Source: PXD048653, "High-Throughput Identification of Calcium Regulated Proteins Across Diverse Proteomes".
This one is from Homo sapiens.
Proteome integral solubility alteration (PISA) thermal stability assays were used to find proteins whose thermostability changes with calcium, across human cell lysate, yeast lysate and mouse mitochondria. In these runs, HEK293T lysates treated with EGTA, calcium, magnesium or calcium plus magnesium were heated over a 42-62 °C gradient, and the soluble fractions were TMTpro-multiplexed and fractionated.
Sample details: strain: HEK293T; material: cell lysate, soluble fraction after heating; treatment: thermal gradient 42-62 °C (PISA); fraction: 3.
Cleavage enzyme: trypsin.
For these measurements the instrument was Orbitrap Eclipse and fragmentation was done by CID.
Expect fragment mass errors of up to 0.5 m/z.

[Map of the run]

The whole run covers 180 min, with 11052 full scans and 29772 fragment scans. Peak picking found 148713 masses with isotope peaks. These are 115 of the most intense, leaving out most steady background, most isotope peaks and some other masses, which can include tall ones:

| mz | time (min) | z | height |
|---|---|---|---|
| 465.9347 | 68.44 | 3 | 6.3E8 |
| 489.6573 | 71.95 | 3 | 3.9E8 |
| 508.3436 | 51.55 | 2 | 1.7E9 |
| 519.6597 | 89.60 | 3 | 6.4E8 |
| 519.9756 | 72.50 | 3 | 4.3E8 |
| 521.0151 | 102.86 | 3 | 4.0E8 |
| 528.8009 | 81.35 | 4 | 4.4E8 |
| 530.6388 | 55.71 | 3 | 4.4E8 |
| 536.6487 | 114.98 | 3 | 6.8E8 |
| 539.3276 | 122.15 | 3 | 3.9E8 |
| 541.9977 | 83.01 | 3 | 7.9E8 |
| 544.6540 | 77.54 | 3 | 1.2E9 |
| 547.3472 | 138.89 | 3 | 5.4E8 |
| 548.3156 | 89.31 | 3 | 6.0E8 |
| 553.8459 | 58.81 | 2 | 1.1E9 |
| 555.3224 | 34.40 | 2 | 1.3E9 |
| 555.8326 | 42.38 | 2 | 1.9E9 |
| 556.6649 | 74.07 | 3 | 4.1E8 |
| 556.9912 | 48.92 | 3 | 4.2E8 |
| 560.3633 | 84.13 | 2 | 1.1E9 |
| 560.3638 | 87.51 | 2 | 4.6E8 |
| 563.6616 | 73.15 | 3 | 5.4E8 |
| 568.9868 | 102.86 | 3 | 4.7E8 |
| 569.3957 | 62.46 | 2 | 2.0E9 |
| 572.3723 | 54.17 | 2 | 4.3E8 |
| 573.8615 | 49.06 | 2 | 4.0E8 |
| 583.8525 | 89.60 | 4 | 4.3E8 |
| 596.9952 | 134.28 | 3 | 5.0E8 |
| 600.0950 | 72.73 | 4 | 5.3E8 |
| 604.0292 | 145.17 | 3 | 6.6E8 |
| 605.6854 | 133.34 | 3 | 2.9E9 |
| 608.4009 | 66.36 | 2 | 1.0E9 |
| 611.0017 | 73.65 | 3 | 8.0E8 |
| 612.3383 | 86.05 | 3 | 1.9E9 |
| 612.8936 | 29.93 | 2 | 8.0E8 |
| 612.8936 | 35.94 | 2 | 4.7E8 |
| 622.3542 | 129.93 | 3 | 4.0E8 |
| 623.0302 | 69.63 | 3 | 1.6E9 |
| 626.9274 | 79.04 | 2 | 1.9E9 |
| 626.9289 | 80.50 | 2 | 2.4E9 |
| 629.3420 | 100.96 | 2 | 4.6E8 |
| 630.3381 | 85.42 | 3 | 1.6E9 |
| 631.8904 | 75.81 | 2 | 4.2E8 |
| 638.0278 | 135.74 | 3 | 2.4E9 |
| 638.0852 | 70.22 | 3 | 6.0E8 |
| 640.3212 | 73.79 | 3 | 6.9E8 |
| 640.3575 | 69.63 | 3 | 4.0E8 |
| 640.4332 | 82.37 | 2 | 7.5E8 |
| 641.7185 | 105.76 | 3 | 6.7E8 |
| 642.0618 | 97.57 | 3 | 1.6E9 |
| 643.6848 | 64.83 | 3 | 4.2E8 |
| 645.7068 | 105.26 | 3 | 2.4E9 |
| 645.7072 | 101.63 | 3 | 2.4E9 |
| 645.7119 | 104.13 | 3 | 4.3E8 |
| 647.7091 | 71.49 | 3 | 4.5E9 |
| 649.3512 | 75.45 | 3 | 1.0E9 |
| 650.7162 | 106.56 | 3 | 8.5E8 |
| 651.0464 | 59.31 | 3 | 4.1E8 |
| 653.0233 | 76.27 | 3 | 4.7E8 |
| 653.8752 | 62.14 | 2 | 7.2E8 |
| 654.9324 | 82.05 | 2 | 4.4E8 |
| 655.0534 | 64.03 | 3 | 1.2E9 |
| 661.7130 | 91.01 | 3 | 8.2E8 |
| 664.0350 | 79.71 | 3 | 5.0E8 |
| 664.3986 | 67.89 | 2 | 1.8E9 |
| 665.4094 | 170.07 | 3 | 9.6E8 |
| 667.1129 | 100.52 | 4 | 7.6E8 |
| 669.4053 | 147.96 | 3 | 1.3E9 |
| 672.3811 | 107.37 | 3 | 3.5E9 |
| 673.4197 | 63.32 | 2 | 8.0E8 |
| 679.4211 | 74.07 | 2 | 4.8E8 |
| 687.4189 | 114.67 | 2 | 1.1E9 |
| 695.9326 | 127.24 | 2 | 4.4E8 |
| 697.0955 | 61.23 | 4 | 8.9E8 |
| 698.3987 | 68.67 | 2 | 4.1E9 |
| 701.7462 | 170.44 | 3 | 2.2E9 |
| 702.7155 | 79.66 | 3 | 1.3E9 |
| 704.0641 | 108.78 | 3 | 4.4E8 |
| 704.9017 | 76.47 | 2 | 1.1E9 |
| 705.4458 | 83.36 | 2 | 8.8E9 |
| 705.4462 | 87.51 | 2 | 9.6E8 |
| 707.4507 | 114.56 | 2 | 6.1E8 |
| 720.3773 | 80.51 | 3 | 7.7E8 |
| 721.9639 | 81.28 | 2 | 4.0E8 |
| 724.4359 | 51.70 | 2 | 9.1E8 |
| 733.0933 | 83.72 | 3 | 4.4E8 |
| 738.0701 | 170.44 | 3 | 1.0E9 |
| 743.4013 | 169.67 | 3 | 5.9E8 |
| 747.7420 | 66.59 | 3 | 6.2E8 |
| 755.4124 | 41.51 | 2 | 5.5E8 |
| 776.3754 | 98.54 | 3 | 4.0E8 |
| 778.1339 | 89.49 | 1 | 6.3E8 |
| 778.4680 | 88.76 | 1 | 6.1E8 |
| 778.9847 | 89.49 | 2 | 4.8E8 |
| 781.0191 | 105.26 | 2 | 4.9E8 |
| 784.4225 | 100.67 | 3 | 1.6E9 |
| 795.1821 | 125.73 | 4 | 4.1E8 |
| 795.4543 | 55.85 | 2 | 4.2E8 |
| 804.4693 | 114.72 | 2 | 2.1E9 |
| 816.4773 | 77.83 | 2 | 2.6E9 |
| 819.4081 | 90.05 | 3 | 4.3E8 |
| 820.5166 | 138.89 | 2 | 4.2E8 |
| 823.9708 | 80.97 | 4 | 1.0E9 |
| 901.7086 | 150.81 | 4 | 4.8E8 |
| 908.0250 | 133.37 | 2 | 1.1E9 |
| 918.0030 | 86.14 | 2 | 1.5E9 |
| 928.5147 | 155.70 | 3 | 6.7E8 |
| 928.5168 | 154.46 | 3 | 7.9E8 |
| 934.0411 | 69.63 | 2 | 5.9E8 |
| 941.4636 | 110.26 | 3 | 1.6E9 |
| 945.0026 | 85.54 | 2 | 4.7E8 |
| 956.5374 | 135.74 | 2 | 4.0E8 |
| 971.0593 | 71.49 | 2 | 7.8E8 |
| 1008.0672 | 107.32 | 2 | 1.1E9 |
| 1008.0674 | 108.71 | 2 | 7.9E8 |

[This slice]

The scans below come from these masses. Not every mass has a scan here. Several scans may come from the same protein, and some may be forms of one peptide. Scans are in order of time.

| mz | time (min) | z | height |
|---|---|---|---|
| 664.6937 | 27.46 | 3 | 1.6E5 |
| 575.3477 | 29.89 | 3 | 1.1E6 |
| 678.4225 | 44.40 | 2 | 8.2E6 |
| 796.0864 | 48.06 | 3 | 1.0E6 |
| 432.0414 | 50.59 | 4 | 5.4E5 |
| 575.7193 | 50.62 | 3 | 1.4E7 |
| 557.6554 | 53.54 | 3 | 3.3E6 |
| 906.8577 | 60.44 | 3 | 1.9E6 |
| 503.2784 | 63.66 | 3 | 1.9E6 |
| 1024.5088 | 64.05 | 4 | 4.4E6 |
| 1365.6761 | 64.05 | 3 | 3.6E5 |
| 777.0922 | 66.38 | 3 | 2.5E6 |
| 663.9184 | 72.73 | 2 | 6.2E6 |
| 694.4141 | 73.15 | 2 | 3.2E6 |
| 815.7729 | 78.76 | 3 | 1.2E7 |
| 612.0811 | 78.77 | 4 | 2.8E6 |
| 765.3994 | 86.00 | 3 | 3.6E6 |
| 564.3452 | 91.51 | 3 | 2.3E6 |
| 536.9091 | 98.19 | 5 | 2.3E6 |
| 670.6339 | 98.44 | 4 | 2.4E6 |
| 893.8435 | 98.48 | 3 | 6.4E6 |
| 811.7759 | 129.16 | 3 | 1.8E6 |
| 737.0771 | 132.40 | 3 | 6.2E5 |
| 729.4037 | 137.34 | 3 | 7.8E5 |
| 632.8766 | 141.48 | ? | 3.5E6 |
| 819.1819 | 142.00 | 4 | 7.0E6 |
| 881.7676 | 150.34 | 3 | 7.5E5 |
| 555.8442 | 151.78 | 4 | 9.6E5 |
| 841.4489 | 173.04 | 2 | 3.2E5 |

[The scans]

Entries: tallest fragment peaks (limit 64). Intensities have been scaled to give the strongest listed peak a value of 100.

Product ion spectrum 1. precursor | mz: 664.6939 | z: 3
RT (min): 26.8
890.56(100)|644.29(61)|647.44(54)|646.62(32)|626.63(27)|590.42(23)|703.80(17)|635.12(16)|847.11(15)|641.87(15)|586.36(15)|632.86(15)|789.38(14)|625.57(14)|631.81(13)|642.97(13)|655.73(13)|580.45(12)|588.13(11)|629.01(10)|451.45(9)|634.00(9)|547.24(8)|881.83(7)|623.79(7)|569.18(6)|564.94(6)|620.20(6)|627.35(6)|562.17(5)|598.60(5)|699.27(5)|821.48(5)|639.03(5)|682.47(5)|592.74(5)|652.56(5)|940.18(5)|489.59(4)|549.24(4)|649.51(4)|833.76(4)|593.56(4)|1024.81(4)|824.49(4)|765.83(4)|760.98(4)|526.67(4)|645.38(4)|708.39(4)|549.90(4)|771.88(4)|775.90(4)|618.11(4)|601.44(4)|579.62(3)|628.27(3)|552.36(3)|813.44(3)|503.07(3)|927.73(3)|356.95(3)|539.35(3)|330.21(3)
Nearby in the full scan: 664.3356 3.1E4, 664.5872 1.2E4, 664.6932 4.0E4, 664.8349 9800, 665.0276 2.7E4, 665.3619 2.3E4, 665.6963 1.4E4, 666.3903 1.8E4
Call: LVSDGNINSDRIQEK[+304.2071], 0.99
Fragment assignments:
- y13^2, 890.56
- y8^2, 647.44
- y7^2, 590.42
- y9^2, 703.80
- y12^2, 847.11
- b6 or b11^2, 586.36
- y11^2, 789.38
- y2, 580.45
- y1, 451.45
- y4, 821.48
- y14^2, 940.18
- y10^2, 760.98
- y3, 708.39
- b8, 813.44

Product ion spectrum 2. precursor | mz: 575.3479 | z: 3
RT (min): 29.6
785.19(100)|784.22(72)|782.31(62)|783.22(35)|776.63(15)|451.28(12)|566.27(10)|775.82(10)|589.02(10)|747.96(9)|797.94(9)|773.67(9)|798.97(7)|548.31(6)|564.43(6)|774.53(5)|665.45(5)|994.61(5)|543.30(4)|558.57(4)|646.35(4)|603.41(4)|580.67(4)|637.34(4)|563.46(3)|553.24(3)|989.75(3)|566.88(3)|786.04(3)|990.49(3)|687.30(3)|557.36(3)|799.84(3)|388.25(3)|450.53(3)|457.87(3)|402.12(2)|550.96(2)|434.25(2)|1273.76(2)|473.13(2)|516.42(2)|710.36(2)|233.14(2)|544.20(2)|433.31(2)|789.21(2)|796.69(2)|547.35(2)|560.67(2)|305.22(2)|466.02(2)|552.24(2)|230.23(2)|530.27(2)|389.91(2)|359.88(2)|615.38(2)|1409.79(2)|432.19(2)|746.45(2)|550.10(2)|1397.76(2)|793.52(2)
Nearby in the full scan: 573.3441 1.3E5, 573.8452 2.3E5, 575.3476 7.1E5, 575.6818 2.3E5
Call: [+304.2071]-QDRLNQTLK[+304.2071], 0.90
Fragment assignments:
- y4-NH3, 776.63
- y1, 451.28
- y7^2, 589.02
- b2, 548.31
- y2, 564.43
- y3, 665.45
- y8^2, 646.35
- b3-NH3, 687.30
- y1-NH3, 434.25
- b8, 1273.76
- y2-NH3, 547.35
- y4, 793.52

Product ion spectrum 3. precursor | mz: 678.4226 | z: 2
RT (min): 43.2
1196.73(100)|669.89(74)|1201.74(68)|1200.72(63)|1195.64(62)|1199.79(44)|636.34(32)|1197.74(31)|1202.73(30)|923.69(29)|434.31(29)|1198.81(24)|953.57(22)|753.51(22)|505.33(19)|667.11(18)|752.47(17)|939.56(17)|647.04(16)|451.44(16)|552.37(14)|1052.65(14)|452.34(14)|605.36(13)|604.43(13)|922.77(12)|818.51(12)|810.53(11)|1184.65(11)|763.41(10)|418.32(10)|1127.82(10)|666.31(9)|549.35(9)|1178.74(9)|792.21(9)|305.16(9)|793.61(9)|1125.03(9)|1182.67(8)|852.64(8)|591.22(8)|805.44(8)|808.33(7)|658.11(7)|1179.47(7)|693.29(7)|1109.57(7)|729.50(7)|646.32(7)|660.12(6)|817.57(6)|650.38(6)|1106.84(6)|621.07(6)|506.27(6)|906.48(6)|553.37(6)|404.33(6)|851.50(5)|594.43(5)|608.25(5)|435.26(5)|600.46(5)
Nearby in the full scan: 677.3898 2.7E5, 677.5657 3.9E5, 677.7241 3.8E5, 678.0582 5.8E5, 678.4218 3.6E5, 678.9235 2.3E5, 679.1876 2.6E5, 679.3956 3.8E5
Call: [+304.2071]-EAVSLTK[+304.2071], 0.50 or something unlisted, 0.50
Fragment assignments:
- precursor-H2O^2, 669.89
- b1, 434.31
- b2, 505.33
- y4, 752.47
- y1, 451.44
- y2, 552.37
- b3, 604.43
- y6, 922.77
- b2 13C, 506.27
- y2 13C, 553.37
- y5, 851.50
- b1 13C, 435.26

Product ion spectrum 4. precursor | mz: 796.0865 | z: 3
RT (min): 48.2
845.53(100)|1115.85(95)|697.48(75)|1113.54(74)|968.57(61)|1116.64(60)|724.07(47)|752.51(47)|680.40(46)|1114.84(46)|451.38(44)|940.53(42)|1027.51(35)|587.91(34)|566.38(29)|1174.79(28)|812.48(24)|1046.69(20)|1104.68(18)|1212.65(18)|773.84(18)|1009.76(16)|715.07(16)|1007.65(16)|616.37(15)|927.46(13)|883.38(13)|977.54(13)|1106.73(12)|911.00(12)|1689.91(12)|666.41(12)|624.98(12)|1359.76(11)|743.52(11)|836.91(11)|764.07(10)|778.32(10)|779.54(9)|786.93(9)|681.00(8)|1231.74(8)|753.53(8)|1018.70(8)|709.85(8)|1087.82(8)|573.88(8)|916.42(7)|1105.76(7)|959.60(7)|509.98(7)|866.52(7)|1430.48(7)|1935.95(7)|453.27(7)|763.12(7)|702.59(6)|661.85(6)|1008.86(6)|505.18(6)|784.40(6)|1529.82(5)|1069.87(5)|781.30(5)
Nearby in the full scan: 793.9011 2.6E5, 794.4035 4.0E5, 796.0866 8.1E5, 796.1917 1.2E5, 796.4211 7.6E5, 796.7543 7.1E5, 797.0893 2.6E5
Call: [+304.2071]-RLQAC[+57.0215]LQGQSGADMDK[+304.2071], 0.99
Fragment assignments:
- b13^2, 845.53
- y3, 697.48
- b15^2, 968.57
- b10^2, 724.07
- b11^2, 752.51
- b9^2, 680.40
- y1, 451.38
- y6, 940.53
- y7, 1027.51
- b7^2, 587.91
- y2, 566.38
- b7, 1174.79
- y4, 812.48
- b6, 1046.69
- y9, 1212.65
- b10-H2O^2, 715.07
- b8^2, 616.37
- y5, 883.38
- b14^2, 911.00
- b13, 1689.91
- b9, 1359.76
- b11-H2O^2, 743.52
- b13-H2O^2 or b13-NH3^2, 836.91
- b8, 1231.74
- a6, 1018.70
- b15-H2O^2, 959.60
- y5-NH3, 866.52
- b15, 1935.95
- b3, 702.59
- y10-H2O^2, 661.85

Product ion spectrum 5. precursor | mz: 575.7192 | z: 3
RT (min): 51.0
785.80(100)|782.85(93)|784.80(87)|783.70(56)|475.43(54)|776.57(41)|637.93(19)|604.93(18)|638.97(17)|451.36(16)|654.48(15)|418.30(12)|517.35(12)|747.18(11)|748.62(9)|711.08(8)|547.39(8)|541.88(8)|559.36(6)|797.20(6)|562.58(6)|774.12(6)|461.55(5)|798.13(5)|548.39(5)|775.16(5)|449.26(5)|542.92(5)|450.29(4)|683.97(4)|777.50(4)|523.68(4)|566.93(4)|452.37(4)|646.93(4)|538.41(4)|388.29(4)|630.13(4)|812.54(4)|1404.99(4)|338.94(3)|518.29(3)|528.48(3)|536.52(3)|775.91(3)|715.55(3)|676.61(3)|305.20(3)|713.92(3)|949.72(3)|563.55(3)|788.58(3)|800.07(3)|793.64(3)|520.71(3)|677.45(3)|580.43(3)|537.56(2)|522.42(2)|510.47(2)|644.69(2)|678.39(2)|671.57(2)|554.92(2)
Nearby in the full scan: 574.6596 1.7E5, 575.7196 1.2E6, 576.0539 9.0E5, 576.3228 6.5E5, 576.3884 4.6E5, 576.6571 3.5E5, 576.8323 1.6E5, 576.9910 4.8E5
Call: [+304.2071]-LVK[+304.2071]PVEK[+304.2071], 0.99
Fragment assignments:
- b3^2, 475.43
- y4, 776.57
- b6^2, 637.93
- y5^2, 604.93
- y1, 451.36
- y6^2, 654.48
- b1, 418.30
- b2, 517.35
- y4 13C, 777.50
- y1 13C, 452.37
- b2 13C, 518.29
- b3, 949.72
- y2, 580.43

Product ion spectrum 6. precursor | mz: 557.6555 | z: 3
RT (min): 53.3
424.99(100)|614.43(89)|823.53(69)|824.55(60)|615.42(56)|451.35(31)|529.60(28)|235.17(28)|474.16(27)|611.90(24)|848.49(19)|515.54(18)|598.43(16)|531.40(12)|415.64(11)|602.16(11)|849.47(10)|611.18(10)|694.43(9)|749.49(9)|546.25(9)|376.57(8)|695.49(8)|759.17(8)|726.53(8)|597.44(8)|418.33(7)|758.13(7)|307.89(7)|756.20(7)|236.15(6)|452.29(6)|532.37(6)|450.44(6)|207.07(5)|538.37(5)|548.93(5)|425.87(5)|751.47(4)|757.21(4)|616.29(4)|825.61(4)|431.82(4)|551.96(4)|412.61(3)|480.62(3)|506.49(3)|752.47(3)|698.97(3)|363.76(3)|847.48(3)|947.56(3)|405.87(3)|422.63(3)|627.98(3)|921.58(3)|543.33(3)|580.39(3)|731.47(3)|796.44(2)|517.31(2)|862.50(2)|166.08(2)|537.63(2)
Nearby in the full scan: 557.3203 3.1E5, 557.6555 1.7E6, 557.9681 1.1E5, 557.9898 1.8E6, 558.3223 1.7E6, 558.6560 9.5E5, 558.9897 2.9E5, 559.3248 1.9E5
Call: [+304.2071]-IIYEPHPQLTR, 0.99
Fragment assignments:
- y7^2, 424.99
- y5, 614.43
- b4, 823.53
- b6^2, 529.60
- y7, 848.49
- b2, 531.40
- y7 13C, 849.47
- b3, 694.43
- y6^2, 376.57
- b1, 418.33
- y5^2, 307.89
- b2 13C, 532.37
- y6, 751.47
- y4, 517.31

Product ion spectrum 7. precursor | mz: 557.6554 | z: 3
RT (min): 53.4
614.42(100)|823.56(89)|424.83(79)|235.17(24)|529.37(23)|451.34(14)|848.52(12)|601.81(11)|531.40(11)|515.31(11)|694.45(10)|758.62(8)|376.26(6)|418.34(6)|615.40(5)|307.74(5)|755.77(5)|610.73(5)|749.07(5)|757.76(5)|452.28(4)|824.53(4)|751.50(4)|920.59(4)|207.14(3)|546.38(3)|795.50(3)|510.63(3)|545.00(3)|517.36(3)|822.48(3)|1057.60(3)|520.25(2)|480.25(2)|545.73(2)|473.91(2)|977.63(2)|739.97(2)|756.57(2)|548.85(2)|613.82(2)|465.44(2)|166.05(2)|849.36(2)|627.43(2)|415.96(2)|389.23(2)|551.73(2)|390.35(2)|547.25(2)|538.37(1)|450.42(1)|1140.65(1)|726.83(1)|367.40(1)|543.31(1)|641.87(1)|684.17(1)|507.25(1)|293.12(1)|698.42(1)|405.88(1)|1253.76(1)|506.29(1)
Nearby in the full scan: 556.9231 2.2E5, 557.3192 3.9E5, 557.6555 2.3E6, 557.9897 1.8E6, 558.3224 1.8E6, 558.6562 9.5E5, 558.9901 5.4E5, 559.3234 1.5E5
The same precursor as scan 6 and at about the same time. The peaks in common include scan 6's b6^2, y4, y5, y5^2, y6, y6^2, y7 and y7^2.
Call: [+304.2071]-IIYEPHPQLTR, 0.99
Fragment assignments:
- y5, 614.42
- b4, 823.56
- y7^2, 424.83
- b6^2, 529.37
- y7, 848.52
- b2, 531.40
- b3, 694.45
- y6^2, 376.26
- b1, 418.34
- y5 13C, 615.40
- y5^2, 307.74
- b10^2, 749.07
- b4 13C, 824.53
- y6, 751.50
- b5, 920.59
- a4, 795.50
- y4, 517.36
- b6, 1057.60
- b6-H2O^2, 520.25
- y8-H2O^2, 480.25
- y7 13C, 849.36
- y9, 1140.65

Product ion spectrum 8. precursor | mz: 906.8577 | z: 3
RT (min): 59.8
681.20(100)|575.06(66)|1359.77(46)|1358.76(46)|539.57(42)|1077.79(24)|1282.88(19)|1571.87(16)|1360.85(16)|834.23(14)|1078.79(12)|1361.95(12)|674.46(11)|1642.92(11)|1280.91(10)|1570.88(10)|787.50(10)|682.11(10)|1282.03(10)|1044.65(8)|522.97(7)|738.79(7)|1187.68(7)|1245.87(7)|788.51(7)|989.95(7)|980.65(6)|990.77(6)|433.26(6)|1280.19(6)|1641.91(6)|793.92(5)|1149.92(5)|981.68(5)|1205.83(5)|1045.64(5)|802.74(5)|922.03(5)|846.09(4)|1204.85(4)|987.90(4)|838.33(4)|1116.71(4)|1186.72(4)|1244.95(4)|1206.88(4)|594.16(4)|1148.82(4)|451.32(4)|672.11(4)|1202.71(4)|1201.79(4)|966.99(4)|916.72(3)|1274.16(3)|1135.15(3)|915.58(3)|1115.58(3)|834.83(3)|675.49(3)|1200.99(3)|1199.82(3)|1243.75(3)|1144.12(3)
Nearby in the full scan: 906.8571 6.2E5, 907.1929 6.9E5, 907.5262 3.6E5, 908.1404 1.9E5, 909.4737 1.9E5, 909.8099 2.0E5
Call: [+304.2071]-QLQLQEAAGDPDAPPK[+304.2071]K[+304.2071], 0.99
Fragment assignments:
- y7^2, 681.20
- y5^2, 575.06
- b10 13C, 1359.77
- b10, 1358.76
- y4^2, 539.57
- y4, 1077.79
- y7, 1360.85
- y4 13C, 1078.79
- y7 13C, 1361.95
- b3, 674.46
- b12, 1570.88
- b4, 787.50
- b6, 1044.65
- y6-H2O, 1245.87
- y3, 980.65
- b13, 1641.91
- b6 13C, 1045.64
- y10^2, 802.74
- b8, 1186.72
- y5, 1148.82
- y1, 451.32
- b5, 915.58
- b7, 1115.58
- b3 13C, 675.49
- b9, 1243.75

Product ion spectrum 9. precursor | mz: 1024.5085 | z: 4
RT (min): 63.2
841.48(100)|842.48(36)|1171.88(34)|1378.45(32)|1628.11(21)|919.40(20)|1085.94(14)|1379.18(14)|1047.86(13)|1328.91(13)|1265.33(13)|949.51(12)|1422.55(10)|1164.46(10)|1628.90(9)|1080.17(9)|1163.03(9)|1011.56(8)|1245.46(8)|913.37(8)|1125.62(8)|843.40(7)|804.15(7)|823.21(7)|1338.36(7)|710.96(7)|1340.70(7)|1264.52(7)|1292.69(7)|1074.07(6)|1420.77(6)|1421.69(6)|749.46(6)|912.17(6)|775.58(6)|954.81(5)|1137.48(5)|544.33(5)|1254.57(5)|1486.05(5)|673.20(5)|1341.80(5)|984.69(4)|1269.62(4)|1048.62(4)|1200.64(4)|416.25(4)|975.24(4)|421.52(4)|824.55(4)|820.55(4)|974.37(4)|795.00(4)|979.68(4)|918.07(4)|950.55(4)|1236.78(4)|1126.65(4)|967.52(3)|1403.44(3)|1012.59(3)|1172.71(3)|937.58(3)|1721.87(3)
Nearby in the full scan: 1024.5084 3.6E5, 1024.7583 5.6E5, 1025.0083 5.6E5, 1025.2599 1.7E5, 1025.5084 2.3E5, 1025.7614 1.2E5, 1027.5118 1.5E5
Call: [+304.2071]-VSEEAESQQQWDTSK[+304.2071]GEQVSQNGLPAEQGSPR, 0.99
Fragment assignments:
- y8, 841.48
- y8 13C, 842.48
- b15^2, 1171.88
- b19^2, 1378.45
- b24^2, 1628.11
- b18^2, 1328.91
- b6, 949.51
- b8, 1164.46
- y10, 1011.56
- y21^2, 1245.46
- y11, 1125.62
- y22^2, 1338.36
- y13, 1340.70
- b9, 1292.69
- b10, 1420.77
- b4, 749.46
- y5, 544.33
- y13 13C, 1341.80
- y4, 416.25
- b5, 820.55
- b6 13C, 950.55
- y11 13C, 1126.65
- y10 13C, 1012.59
- y9-NH3, 937.58
- b12, 1721.87

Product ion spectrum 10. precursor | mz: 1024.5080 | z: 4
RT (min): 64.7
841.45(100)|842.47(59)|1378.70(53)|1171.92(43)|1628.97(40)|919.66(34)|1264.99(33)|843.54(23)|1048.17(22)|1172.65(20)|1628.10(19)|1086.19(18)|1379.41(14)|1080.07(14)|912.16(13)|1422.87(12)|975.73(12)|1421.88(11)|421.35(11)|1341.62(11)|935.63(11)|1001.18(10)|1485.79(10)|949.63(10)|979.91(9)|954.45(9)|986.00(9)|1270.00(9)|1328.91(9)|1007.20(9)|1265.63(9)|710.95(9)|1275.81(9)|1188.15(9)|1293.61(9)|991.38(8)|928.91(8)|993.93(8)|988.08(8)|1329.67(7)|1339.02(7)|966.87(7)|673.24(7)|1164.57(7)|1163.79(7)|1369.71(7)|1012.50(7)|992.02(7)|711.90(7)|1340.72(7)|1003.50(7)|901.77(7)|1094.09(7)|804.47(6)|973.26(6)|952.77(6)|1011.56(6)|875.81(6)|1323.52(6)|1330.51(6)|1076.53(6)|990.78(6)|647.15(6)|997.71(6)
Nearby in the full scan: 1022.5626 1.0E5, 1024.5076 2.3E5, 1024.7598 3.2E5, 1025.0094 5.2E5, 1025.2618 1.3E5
Same precursor as scan 9, but 2 min later. The peaks in common include that scan's b6, b8, b15^2, b18^2, b24^2, y8, y10 and y13.
Call: [+304.2071]-VSEEAESQQQWDTSK[+304.2071]GEQVSQNGLPAEQGSPR, 0.90
Fragment assignments:
- y8, 841.45
- y8 13C, 842.47
- b15^2, 1171.92
- b17^2, 1264.99
- b24^2, 1628.10
- b13^2, 912.16
- b20^2, 1421.88
- y8^2, 421.35
- b21^2, 1485.79
- b6, 949.63
- y9, 954.45
- b18^2, 1328.91
- b10^2, 710.95
- y6, 673.24
- b8, 1164.57
- y13, 1340.72
- y10, 1011.56

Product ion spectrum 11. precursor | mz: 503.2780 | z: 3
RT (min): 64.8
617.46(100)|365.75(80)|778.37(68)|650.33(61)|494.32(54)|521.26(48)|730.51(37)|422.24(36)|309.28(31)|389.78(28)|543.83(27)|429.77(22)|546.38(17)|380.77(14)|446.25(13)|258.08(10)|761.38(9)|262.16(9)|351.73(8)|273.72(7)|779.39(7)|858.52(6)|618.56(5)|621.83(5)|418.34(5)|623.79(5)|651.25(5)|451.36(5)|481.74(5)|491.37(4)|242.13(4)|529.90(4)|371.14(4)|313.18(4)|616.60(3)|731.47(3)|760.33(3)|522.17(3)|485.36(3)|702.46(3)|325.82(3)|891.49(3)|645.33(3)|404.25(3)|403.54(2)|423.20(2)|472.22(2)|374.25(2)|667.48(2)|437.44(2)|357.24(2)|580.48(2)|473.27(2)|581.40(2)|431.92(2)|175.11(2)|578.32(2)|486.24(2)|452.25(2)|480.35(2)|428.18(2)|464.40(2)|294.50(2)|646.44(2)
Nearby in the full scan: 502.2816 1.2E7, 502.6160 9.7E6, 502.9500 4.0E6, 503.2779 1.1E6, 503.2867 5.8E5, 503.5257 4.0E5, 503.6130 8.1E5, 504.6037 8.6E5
Call: [+304.2071]-LQALQEVC[+57.0215]SR, 0.99
Fragment assignments:
- b3, 617.46
- b4^2, 365.75
- y6, 778.37
- y5, 650.33
- b6^2, 494.32
- y4, 521.26
- b4, 730.51
- y3, 422.24
- b3^2, 309.28
- y6^2, 389.78
- b7^2, 543.83
- b5^2, 429.77
- b2, 546.38
- y6-H2O^2, 380.77
- y7^2, 446.25
- y6-NH3, 761.38
- y2, 262.16
- y6 13C, 779.39
- b5, 858.52
- b3 13C, 618.56
- b1, 418.34
- y5 13C, 651.25
- y8^2, 481.74
- b4 13C, 731.47
- y6-H2O, 760.33
- y4 13C, 522.17
- b6-H2O^2, 485.36
- y5^2, 325.82
- y7, 891.49
- y3-H2O, 404.25
- y3 13C, 423.20
- b9^2, 667.48

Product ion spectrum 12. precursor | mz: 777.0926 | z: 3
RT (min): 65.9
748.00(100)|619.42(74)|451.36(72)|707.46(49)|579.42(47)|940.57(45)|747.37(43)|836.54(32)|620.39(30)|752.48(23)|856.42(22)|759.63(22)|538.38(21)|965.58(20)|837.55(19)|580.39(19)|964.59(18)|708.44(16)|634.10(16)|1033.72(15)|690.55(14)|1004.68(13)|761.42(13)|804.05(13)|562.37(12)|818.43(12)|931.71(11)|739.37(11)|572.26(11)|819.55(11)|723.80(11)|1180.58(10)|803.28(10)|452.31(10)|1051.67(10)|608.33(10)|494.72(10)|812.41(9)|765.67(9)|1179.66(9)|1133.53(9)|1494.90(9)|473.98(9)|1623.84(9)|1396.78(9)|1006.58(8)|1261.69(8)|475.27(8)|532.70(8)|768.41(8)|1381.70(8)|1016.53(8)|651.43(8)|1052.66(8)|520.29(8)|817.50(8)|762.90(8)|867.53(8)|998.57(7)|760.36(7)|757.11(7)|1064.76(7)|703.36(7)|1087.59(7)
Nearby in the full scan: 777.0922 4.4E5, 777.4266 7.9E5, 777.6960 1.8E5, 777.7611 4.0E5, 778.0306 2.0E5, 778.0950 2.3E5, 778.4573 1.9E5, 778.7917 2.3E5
Call: [+304.2071]-TNVPTFSQSNLEQQK[+304.2071], 0.99
Fragment assignments:
- b3, 619.42
- y1, 451.36
- y3, 707.46
- y2, 579.42
- b11^2, 747.37
- y4, 836.54
- b3 13C, 620.39
- y12^2, 856.42
- y4 13C, 837.55
- y2 13C, 580.39
- b6, 964.59
- y3 13C, 708.44
- b9^2, 634.10
- y2-NH3, 562.37
- y4-H2O, 818.43
- y1 13C, 452.31
- b7, 1051.67
- b12^2, 812.41
- b8, 1179.66
- y8-NH3, 1261.69
- y5^2, 475.27
- b7 13C, 1052.66
- b2, 520.29
- b5, 817.50
- y10^2, 757.11

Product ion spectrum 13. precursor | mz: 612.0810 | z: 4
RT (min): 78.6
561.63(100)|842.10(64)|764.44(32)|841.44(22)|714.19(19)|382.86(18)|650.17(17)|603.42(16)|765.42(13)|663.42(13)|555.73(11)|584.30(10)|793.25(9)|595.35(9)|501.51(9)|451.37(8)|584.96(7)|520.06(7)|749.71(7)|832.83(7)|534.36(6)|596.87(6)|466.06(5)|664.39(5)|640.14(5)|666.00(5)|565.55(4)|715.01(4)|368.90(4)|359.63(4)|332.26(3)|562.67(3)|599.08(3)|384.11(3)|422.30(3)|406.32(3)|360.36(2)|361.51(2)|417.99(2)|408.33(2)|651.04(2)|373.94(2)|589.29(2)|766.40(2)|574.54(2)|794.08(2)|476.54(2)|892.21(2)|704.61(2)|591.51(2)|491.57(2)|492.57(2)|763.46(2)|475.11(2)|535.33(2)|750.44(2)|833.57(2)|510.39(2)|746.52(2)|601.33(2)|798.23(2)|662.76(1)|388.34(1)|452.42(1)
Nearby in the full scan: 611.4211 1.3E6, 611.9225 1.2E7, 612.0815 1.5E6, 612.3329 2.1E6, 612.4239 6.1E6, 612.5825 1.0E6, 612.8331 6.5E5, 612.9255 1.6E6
Call: [+304.2071]-TQETPSAQMEGFLNRK[+304.2071], 0.99
Fragment assignments:
- y12^3, 561.63
- b4, 764.44
- y12^2, 841.44
- y9^2, 714.19
- b4^2, 382.86
- y8^2, 650.17
- b4 13C, 765.42
- b3, 663.42
- y7^2, 584.30
- y11^2, 793.25
- y13^3, 595.35
- y1, 451.37
- b2, 534.36
- b3 13C, 664.39
- b1, 406.32
- b2 13C, 535.33
- y1 13C, 452.42

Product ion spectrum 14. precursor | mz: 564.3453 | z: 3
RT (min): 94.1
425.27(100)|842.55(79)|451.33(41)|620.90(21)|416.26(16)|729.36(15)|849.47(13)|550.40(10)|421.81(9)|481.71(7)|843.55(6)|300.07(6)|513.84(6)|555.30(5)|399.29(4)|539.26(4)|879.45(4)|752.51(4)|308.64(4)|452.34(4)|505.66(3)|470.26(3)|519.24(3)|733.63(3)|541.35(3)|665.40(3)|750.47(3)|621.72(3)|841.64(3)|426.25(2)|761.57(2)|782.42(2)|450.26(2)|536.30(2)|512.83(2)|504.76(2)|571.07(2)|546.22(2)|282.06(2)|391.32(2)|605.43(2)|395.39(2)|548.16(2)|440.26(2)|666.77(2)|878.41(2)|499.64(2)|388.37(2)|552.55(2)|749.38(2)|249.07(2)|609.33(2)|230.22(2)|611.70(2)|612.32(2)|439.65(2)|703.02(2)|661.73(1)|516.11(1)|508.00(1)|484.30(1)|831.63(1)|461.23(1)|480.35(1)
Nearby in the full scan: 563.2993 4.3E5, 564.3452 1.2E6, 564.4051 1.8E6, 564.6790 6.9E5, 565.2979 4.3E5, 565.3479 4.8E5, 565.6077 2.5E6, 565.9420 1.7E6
Call: [+304.2071]-DVPLLPSDVK[+304.2071], 0.99
Fragment assignments:
- y5^2, 425.27
- b5, 842.55
- y1, 451.33
- b9^2, 620.90
- y5-H2O^2, 416.26
- b4, 729.36
- y5, 849.47
- y2, 550.40
- b5^2, 421.81
- y6^2, 481.71
- b5 13C, 843.55
- b7^2, 513.84
- y4, 752.51
- y1 13C, 452.34
- b6^2, 470.26
- b2, 519.24
- y3, 665.40
- b7-H2O^2, 504.76

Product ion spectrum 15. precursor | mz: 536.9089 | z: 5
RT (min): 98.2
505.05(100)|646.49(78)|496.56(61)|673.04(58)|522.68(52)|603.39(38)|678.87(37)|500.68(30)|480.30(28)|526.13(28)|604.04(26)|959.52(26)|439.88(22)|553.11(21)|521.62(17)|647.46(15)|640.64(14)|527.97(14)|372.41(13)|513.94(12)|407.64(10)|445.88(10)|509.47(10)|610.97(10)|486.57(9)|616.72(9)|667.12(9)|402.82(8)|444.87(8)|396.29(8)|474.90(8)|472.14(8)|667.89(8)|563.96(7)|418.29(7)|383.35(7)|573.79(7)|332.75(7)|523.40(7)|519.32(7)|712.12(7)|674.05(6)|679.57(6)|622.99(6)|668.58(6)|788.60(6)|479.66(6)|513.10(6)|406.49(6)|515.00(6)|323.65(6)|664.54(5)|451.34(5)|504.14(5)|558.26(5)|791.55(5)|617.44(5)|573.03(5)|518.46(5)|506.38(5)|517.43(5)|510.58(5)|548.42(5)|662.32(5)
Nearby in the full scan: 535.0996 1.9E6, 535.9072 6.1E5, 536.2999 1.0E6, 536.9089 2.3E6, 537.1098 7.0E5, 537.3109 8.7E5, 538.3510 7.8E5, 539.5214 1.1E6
Call: [+304.2071]-IDLPAENSNSETIIITGK[+304.2071]R selected as M+1, 0.98
Fragment assignments:
- y6^2, 496.56
- y8^2, 603.39
- y16^3, 678.87
- y5^2 or y9-H2O^3, 439.88
- y7^2, 553.11
- b4^2, 372.41
- y9^3, 445.88
- y10^3, 474.90
- b1, 418.29

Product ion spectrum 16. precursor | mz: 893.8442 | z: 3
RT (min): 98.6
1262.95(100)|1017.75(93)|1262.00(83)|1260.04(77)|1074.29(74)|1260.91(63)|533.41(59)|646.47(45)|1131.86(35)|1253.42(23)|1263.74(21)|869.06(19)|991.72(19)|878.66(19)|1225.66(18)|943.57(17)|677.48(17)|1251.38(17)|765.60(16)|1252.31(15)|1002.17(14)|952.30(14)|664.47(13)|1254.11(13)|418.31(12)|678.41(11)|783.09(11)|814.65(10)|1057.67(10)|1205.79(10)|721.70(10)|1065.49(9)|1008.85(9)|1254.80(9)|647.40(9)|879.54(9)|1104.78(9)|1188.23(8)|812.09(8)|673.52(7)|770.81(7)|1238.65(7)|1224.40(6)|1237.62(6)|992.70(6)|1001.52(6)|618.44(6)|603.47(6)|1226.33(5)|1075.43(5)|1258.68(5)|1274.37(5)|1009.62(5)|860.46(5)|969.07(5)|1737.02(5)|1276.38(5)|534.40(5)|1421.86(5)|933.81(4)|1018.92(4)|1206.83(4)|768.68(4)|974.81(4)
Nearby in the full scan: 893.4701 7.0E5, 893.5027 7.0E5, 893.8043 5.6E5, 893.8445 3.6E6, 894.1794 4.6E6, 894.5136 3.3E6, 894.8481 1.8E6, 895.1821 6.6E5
Call: [+304.2071]-IDLPAENSNSETIIITGK[+304.2071]R, 0.99
Fragment assignments:
- y16^2, 1017.75
- y17^2, 1074.29
- b2, 533.41
- y18^2, 1131.86
- b18^2, 1253.42
- y13^2, 869.06
- y6, 991.72
- y5, 878.66
- b6, 943.57
- y4, 765.60
- y3, 664.47
- b1, 418.31
- b5, 814.65
- b7, 1057.67
- y8, 1205.79
- b16^2 or y16-H2O^2, 1008.85
- y5 13C, 879.54
- y7, 1104.78
- y12^2, 812.09
- b10^2, 673.52
- y6 13C, 992.70
- a3, 618.44
- y8^2, 603.47
- b9, 1258.68
- y15^2, 969.07
- y13, 1737.02
- b2 13C, 534.40
- y10, 1421.86
- y14^2, 933.81
- y8 13C, 1206.83
- y11^2, 768.68

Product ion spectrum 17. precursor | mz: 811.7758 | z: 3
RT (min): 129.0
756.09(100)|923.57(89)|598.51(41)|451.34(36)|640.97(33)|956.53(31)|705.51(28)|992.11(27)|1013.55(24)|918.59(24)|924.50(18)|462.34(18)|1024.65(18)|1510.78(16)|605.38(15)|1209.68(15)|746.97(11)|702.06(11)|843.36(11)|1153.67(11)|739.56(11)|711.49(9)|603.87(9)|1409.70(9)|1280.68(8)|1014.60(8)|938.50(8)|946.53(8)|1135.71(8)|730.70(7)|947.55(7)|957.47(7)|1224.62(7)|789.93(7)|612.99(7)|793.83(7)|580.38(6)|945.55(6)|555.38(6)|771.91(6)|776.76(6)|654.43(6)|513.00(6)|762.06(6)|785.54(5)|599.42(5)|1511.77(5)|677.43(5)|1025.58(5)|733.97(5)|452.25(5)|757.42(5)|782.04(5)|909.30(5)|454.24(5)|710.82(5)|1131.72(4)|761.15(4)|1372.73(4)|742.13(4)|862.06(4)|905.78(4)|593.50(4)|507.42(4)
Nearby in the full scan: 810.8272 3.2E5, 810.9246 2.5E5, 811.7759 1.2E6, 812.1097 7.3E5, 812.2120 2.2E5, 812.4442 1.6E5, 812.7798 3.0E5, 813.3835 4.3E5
Call: [+304.2071]-NSSYSLGPVAETPDLFK[+304.2071], 0.99
Fragment assignments:
- b12^2, 756.09
- y5, 923.57
- y2, 598.51
- y1, 451.34
- b10^2, 640.97
- b6, 956.53
- b11^2, 705.51
- b16^2, 992.11
- b7, 1013.55
- b15^2, 918.59
- y5 13C, 924.50
- y5^2, 462.34
- y6, 1024.65
- b12, 1510.78
- b9^2, 605.38
- b9, 1209.68
- b12-H2O^2, 746.97
- y10-H2O^2, 702.06
- b5, 843.36
- y7, 1153.67
- y11^2, 739.56
- y3, 711.49
- y8-H2O^2, 603.87
- b11, 1409.70
- b10, 1280.68
- b7 13C, 1014.60
- b6-H2O, 938.50
- y7-H2O, 1135.71
- b6 13C, 957.47
- y8, 1224.62
- y8^2, 612.99
- y2-H2O, 580.38
- y6^2, 513.00
- y2 13C, 599.42
- b12 13C, 1511.77
- y6 13C, 1025.58
- y1 13C, 452.25
- b14^2, 862.06

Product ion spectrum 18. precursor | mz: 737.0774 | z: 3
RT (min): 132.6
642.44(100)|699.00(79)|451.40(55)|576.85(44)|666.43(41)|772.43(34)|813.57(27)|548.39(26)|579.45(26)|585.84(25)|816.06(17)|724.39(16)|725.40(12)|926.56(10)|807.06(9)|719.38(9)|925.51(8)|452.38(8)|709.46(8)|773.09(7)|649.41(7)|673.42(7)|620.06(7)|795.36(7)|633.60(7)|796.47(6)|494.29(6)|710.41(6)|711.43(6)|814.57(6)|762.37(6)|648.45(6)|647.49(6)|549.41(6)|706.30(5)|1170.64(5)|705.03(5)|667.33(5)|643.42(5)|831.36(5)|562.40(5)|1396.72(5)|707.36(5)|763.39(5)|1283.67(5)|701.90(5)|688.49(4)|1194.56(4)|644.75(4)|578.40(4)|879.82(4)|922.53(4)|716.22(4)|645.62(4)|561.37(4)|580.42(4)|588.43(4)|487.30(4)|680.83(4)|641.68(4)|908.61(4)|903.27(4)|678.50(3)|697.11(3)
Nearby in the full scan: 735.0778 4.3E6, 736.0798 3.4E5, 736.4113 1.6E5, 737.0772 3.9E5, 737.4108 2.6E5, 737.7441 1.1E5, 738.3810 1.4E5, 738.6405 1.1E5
Call: [+304.2071]-TC[+57.0215]SAPTTFLLFSQK[+304.2071], 0.99
Fragment assignments:
- b9^2, 642.44
- b10^2, 699.00
- y1, 451.40
- b8-H2O^2, 576.85
- y3, 666.43
- b11^2, 772.43
- y4, 813.57
- b2-H2O, 548.39
- y2, 579.45
- b8^2, 585.84
- b12^2, 816.06
- b4, 724.39
- y5, 926.56
- b12-H2O^2, 807.06
- y1 13C, 452.38
- y3-NH3, 649.41
- y4 13C, 814.57
- y3-H2O, 648.45
- b2-H2O 13C, 549.41
- b8, 1170.64
- y3 13C, 667.33
- y2-NH3, 562.40
- b10, 1396.72
- b9, 1283.67
- b6, 922.53
- y2-H2O, 561.37
- y2 13C, 580.42
- y5-H2O, 908.61

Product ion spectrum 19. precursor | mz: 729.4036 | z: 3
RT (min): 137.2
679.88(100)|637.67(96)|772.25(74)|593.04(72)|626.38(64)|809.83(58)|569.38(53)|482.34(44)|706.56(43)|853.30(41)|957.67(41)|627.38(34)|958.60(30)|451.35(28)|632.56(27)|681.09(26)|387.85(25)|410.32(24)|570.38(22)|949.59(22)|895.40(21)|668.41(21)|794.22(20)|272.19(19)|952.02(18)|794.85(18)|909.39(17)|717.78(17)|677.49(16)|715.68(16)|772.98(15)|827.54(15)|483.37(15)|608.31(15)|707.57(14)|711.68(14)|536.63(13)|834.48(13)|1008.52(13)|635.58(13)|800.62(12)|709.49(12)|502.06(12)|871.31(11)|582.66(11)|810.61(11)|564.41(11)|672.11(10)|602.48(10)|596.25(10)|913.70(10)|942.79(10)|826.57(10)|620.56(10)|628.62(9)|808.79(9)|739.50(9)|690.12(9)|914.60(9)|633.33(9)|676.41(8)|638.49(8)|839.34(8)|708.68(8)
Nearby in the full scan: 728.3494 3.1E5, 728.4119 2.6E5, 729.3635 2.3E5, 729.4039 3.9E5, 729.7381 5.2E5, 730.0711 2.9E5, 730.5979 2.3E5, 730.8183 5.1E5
Call: [+304.2071]-DLVDSPASLASSLGSPLPR, 0.99
Fragment assignments:
- b10^2, 637.67
- y12^2, 593.04
- y6, 626.38
- b14^2, 809.83
- y5, 569.38
- y4, 482.34
- b15^2, 853.30
- y6 13C, 627.38
- y5 13C, 570.38
- y2, 272.19
- y17^2, 827.54
- y4 13C, 483.37
- b5, 834.48
- b14-H2O^2, 800.62
- y8, 826.57
- y7, 739.50

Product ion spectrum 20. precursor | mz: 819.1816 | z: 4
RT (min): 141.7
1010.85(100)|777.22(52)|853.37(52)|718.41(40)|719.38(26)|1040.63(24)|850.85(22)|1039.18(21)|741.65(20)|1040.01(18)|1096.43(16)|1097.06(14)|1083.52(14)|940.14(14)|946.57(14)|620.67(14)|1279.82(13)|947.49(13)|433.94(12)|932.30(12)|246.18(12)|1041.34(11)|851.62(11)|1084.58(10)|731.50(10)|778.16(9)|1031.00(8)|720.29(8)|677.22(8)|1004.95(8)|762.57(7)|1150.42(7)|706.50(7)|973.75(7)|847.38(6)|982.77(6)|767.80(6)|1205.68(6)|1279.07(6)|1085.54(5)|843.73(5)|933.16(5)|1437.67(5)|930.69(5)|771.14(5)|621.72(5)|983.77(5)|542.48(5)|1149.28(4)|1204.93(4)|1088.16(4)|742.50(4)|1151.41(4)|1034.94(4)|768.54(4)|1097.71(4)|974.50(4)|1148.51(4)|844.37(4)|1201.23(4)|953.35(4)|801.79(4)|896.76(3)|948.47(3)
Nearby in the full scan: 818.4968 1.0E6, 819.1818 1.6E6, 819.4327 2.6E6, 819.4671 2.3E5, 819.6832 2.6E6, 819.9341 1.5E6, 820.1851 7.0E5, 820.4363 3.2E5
Call: [+304.2071]-K[+304.2071]EPFELEAFYTNLHEVPYPDAR, 0.99
Fragment assignments:
- b8^2 or b14^3, 777.22
- y6, 718.41
- b9^2, 850.85
- b7^2, 741.65
- b13^2, 1096.43
- y9, 1083.52
- y8, 946.57
- b5^2, 620.67
- b2^2, 433.94
- b10^2, 932.30
- y2, 246.18
- y9 13C, 1084.58
- b12-H2O^2 or b12-NH3^2, 1031.00
- y12^2, 706.50
- b11-H2O^2, 973.75
- b11^2, 982.77
- y9^2, 542.48
- y20^2, 1204.93

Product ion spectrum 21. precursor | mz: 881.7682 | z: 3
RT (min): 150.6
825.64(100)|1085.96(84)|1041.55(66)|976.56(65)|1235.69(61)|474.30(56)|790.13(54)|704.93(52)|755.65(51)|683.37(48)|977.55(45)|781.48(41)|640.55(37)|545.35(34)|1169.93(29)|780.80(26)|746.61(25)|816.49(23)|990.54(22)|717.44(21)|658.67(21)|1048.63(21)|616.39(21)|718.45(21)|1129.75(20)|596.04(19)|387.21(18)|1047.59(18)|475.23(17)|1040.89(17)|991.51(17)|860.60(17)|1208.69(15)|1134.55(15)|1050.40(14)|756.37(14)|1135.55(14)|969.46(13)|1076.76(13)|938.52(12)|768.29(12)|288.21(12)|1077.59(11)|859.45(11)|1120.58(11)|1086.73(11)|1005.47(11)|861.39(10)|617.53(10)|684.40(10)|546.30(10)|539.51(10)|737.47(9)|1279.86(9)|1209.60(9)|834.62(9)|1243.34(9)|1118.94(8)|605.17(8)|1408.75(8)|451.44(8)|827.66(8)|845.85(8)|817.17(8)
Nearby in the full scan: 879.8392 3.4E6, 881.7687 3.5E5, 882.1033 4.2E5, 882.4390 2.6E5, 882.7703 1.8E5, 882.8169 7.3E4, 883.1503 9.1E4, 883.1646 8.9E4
Call: [+304.2071]-C[+57.0215]MSPPISMAETSAVC[+57.0215]TAASVIR, 0.99
Fragment assignments:
- b13-H2O^2, 825.64
- b18^2, 1085.96
- y9, 976.56
- y12, 1235.69
- y4, 474.30
- b12-H2O^2, 790.13
- b10^2, 704.93
- b11^2, 755.65
- b3, 683.37
- y9 13C, 977.55
- b9^2, 640.55
- y5, 545.35
- b11-H2O^2, 746.61
- b6, 990.54
- y7, 717.44
- y6, 616.39
- y3, 387.21
- y10, 1047.59
- y4 13C, 475.23
- b6 13C, 991.51
- b8, 1208.69
- y11, 1134.55
- b18-H2O^2, 1076.76
- y2, 288.21
- b5-H2O or y8-H2O, 859.45
- b16-H2O^2, 1005.47
- y6 13C, 617.53
- b3 13C, 684.40
- y5 13C, 546.30
- b8 13C, 1209.60
- b13^2, 834.62
- b10, 1408.75
- y16^2, 827.66

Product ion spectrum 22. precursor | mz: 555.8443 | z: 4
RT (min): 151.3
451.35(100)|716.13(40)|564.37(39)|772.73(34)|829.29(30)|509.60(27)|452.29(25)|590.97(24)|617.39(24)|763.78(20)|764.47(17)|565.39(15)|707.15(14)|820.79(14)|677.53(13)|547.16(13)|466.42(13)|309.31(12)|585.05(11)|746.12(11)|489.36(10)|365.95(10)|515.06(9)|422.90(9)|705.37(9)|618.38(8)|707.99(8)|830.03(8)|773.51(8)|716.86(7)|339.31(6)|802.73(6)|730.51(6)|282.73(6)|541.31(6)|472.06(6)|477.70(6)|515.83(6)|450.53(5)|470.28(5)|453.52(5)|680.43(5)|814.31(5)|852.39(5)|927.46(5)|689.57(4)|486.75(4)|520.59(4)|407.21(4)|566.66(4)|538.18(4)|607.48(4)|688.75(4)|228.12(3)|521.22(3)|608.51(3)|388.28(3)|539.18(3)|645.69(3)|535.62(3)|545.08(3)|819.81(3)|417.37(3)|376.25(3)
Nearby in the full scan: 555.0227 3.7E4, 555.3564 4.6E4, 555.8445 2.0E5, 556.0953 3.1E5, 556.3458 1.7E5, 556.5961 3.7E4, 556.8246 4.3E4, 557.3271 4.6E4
Call: [+304.2071]-AIQLNSNSVQALLLK[+304.2071], 0.99
Fragment assignments:
- y1, 451.35
- b11^2, 716.13
- y2, 564.37
- b12^2, 772.73
- b13^2, 829.29
- y1 13C, 452.29
- b3, 617.39
- y2 13C, 565.39
- b11-H2O^2, 707.15
- y3, 677.53
- b6^2, 466.42
- b3^2, 309.31
- y11^2, 746.12
- b2, 489.36
- b4^2, 365.95
- b3 13C, 618.38
- y3^2, 339.31
- b4, 730.51
- y2^2, 282.73
- y7^2, 545.08
- b1, 376.25

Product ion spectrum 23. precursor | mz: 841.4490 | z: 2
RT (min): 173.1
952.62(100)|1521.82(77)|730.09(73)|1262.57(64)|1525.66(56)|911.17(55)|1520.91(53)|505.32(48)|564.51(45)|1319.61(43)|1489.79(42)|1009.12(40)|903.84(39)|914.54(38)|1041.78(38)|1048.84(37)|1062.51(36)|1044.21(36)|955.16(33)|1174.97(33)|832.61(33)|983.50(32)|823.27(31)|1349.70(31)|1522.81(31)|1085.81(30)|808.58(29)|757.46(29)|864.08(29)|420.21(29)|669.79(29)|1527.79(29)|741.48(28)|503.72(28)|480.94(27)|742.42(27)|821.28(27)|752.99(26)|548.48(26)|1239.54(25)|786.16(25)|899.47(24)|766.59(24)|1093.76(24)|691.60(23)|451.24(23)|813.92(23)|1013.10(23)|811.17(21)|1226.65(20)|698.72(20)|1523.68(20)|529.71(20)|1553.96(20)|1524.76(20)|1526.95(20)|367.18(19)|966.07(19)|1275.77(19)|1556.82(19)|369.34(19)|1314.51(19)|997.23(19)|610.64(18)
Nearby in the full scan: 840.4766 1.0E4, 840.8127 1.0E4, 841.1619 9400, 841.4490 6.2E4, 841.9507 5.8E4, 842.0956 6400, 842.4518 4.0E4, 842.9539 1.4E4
Call: [+304.2071]-DFYPLTFFTAR, 0.90
Fragment assignments:
- y8, 952.62
- y10, 1262.57
- b10-H2O, 1489.79
- b6, 1041.78
- precursor-H2O^2, 832.61
- b1, 420.21

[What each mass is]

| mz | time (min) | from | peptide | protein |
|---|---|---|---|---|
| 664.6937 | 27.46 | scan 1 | LVSDGNINSDRIQEK[+304.2071] | SPTBN1 |
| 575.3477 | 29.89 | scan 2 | [+304.2071]-QDRLNQTLK[+304.2071] | HSPA4L |
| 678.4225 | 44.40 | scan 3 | [+304.2071]-EAVSLTK[+304.2071] (only a guess) | BLTP3A, if the peptide is right |
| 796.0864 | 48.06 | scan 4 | [+304.2071]-RLQAC[+57.0215]LQGQSGADMDK[+304.2071] | BARGIN (or a close relative) |
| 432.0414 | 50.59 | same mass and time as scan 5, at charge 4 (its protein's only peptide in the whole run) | [+304.2071]-LVK[+304.2071]PVEK[+304.2071] | SAMD9 (rests on one peptide) |
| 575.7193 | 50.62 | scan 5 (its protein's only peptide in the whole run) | [+304.2071]-LVK[+304.2071]PVEK[+304.2071] | SAMD9 (rests on one peptide) |
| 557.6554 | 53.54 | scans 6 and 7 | [+304.2071]-IIYEPHPQLTR | ATG2B |
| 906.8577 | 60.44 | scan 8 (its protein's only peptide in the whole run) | [+304.2071]-QLQLQEAAGDPDAPPK[+304.2071]K[+304.2071] | ZFTRAF1 (rests on one peptide) |
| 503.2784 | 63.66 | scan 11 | [+304.2071]-LQALQEVC[+57.0215]SR | BARGIN (or a close relative) |
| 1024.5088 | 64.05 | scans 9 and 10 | [+304.2071]-VSEEAESQQQWDTSK[+304.2071]GEQVSQNGLPAEQGSPR | SPTBN1 |
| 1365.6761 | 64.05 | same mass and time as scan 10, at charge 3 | [+304.2071]-VSEEAESQQQWDTSK[+304.2071]GEQVSQNGLPAEQGSPR | SPTBN1 |
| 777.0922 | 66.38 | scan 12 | [+304.2071]-TNVPTFSQSNLEQQK[+304.2071] | S100PBP |
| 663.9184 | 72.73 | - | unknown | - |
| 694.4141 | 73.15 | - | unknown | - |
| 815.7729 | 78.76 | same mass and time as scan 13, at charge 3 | [+304.2071]-TQETPSAQMEGFLNRK[+304.2071] | SPTBN1 |
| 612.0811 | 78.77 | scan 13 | [+304.2071]-TQETPSAQMEGFLNRK[+304.2071] | SPTBN1 |
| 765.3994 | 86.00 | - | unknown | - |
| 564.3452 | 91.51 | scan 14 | [+304.2071]-DVPLLPSDVK[+304.2071] | MOV10 |
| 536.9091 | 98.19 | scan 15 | [+304.2071]-IDLPAENSNSETIIITGK[+304.2071]R selected as M+1 | HDLBP |
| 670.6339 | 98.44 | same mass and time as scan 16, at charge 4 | [+304.2071]-IDLPAENSNSETIIITGK[+304.2071]R | HDLBP |
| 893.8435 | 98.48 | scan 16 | [+304.2071]-IDLPAENSNSETIIITGK[+304.2071]R | HDLBP |
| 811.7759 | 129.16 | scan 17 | [+304.2071]-NSSYSLGPVAETPDLFK[+304.2071] | S100PBP |
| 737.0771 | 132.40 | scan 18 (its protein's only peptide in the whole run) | [+304.2071]-TC[+57.0215]SAPTTFLLFSQK[+304.2071] | LRP6 (rests on one peptide) |
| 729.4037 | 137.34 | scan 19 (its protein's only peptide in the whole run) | [+304.2071]-DLVDSPASLASSLGSPLPR | TLE2 (rests on one peptide) |
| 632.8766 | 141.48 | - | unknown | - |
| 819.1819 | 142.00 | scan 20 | [+304.2071]-K[+304.2071]EPFELEAFYTNLHEVPYPDAR | HSPA4L |
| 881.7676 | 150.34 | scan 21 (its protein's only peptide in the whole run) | [+304.2071]-C[+57.0215]MSPPISMAETSAVC[+57.0215]TAASVIR | HACL1 (rests on one peptide) |
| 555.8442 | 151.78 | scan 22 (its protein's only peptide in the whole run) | [+304.2071]-AIQLNSNSVQALLLK[+304.2071] | ANAPC7 (rests on one peptide) |
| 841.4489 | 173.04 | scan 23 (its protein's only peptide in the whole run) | [+304.2071]-DFYPLTFFTAR | HELZ (rests on one peptide) |

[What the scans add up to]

- Scans 1, 9, 10 and 13: 3 peptides of Spectrin beta chain, non-erythrocytic 1 (SPTBN1, Q01082). These scans cover residues 1235-1249, 2109-2140 and 2192-2207 of its 2364 residues.
- Scans 2 and 20: 2 peptides of Heat shock 70 kDa protein 4L (HSPA4L, O95757). These scans cover residues 437-458 and 565-573 of its 839 residues.
- Scans 4 and 11: 2 peptides of Bargin (BARGIN, Q6ZT62). These scans cover residues 60-75 and 389-398 of its 677 residues. Each could also come from a close relative.
- Scans 12 and 17: 2 peptides of S100P-binding protein (S100PBP, Q96BU1). These scans cover residues 99-115 and 308-322 of its 408 residues.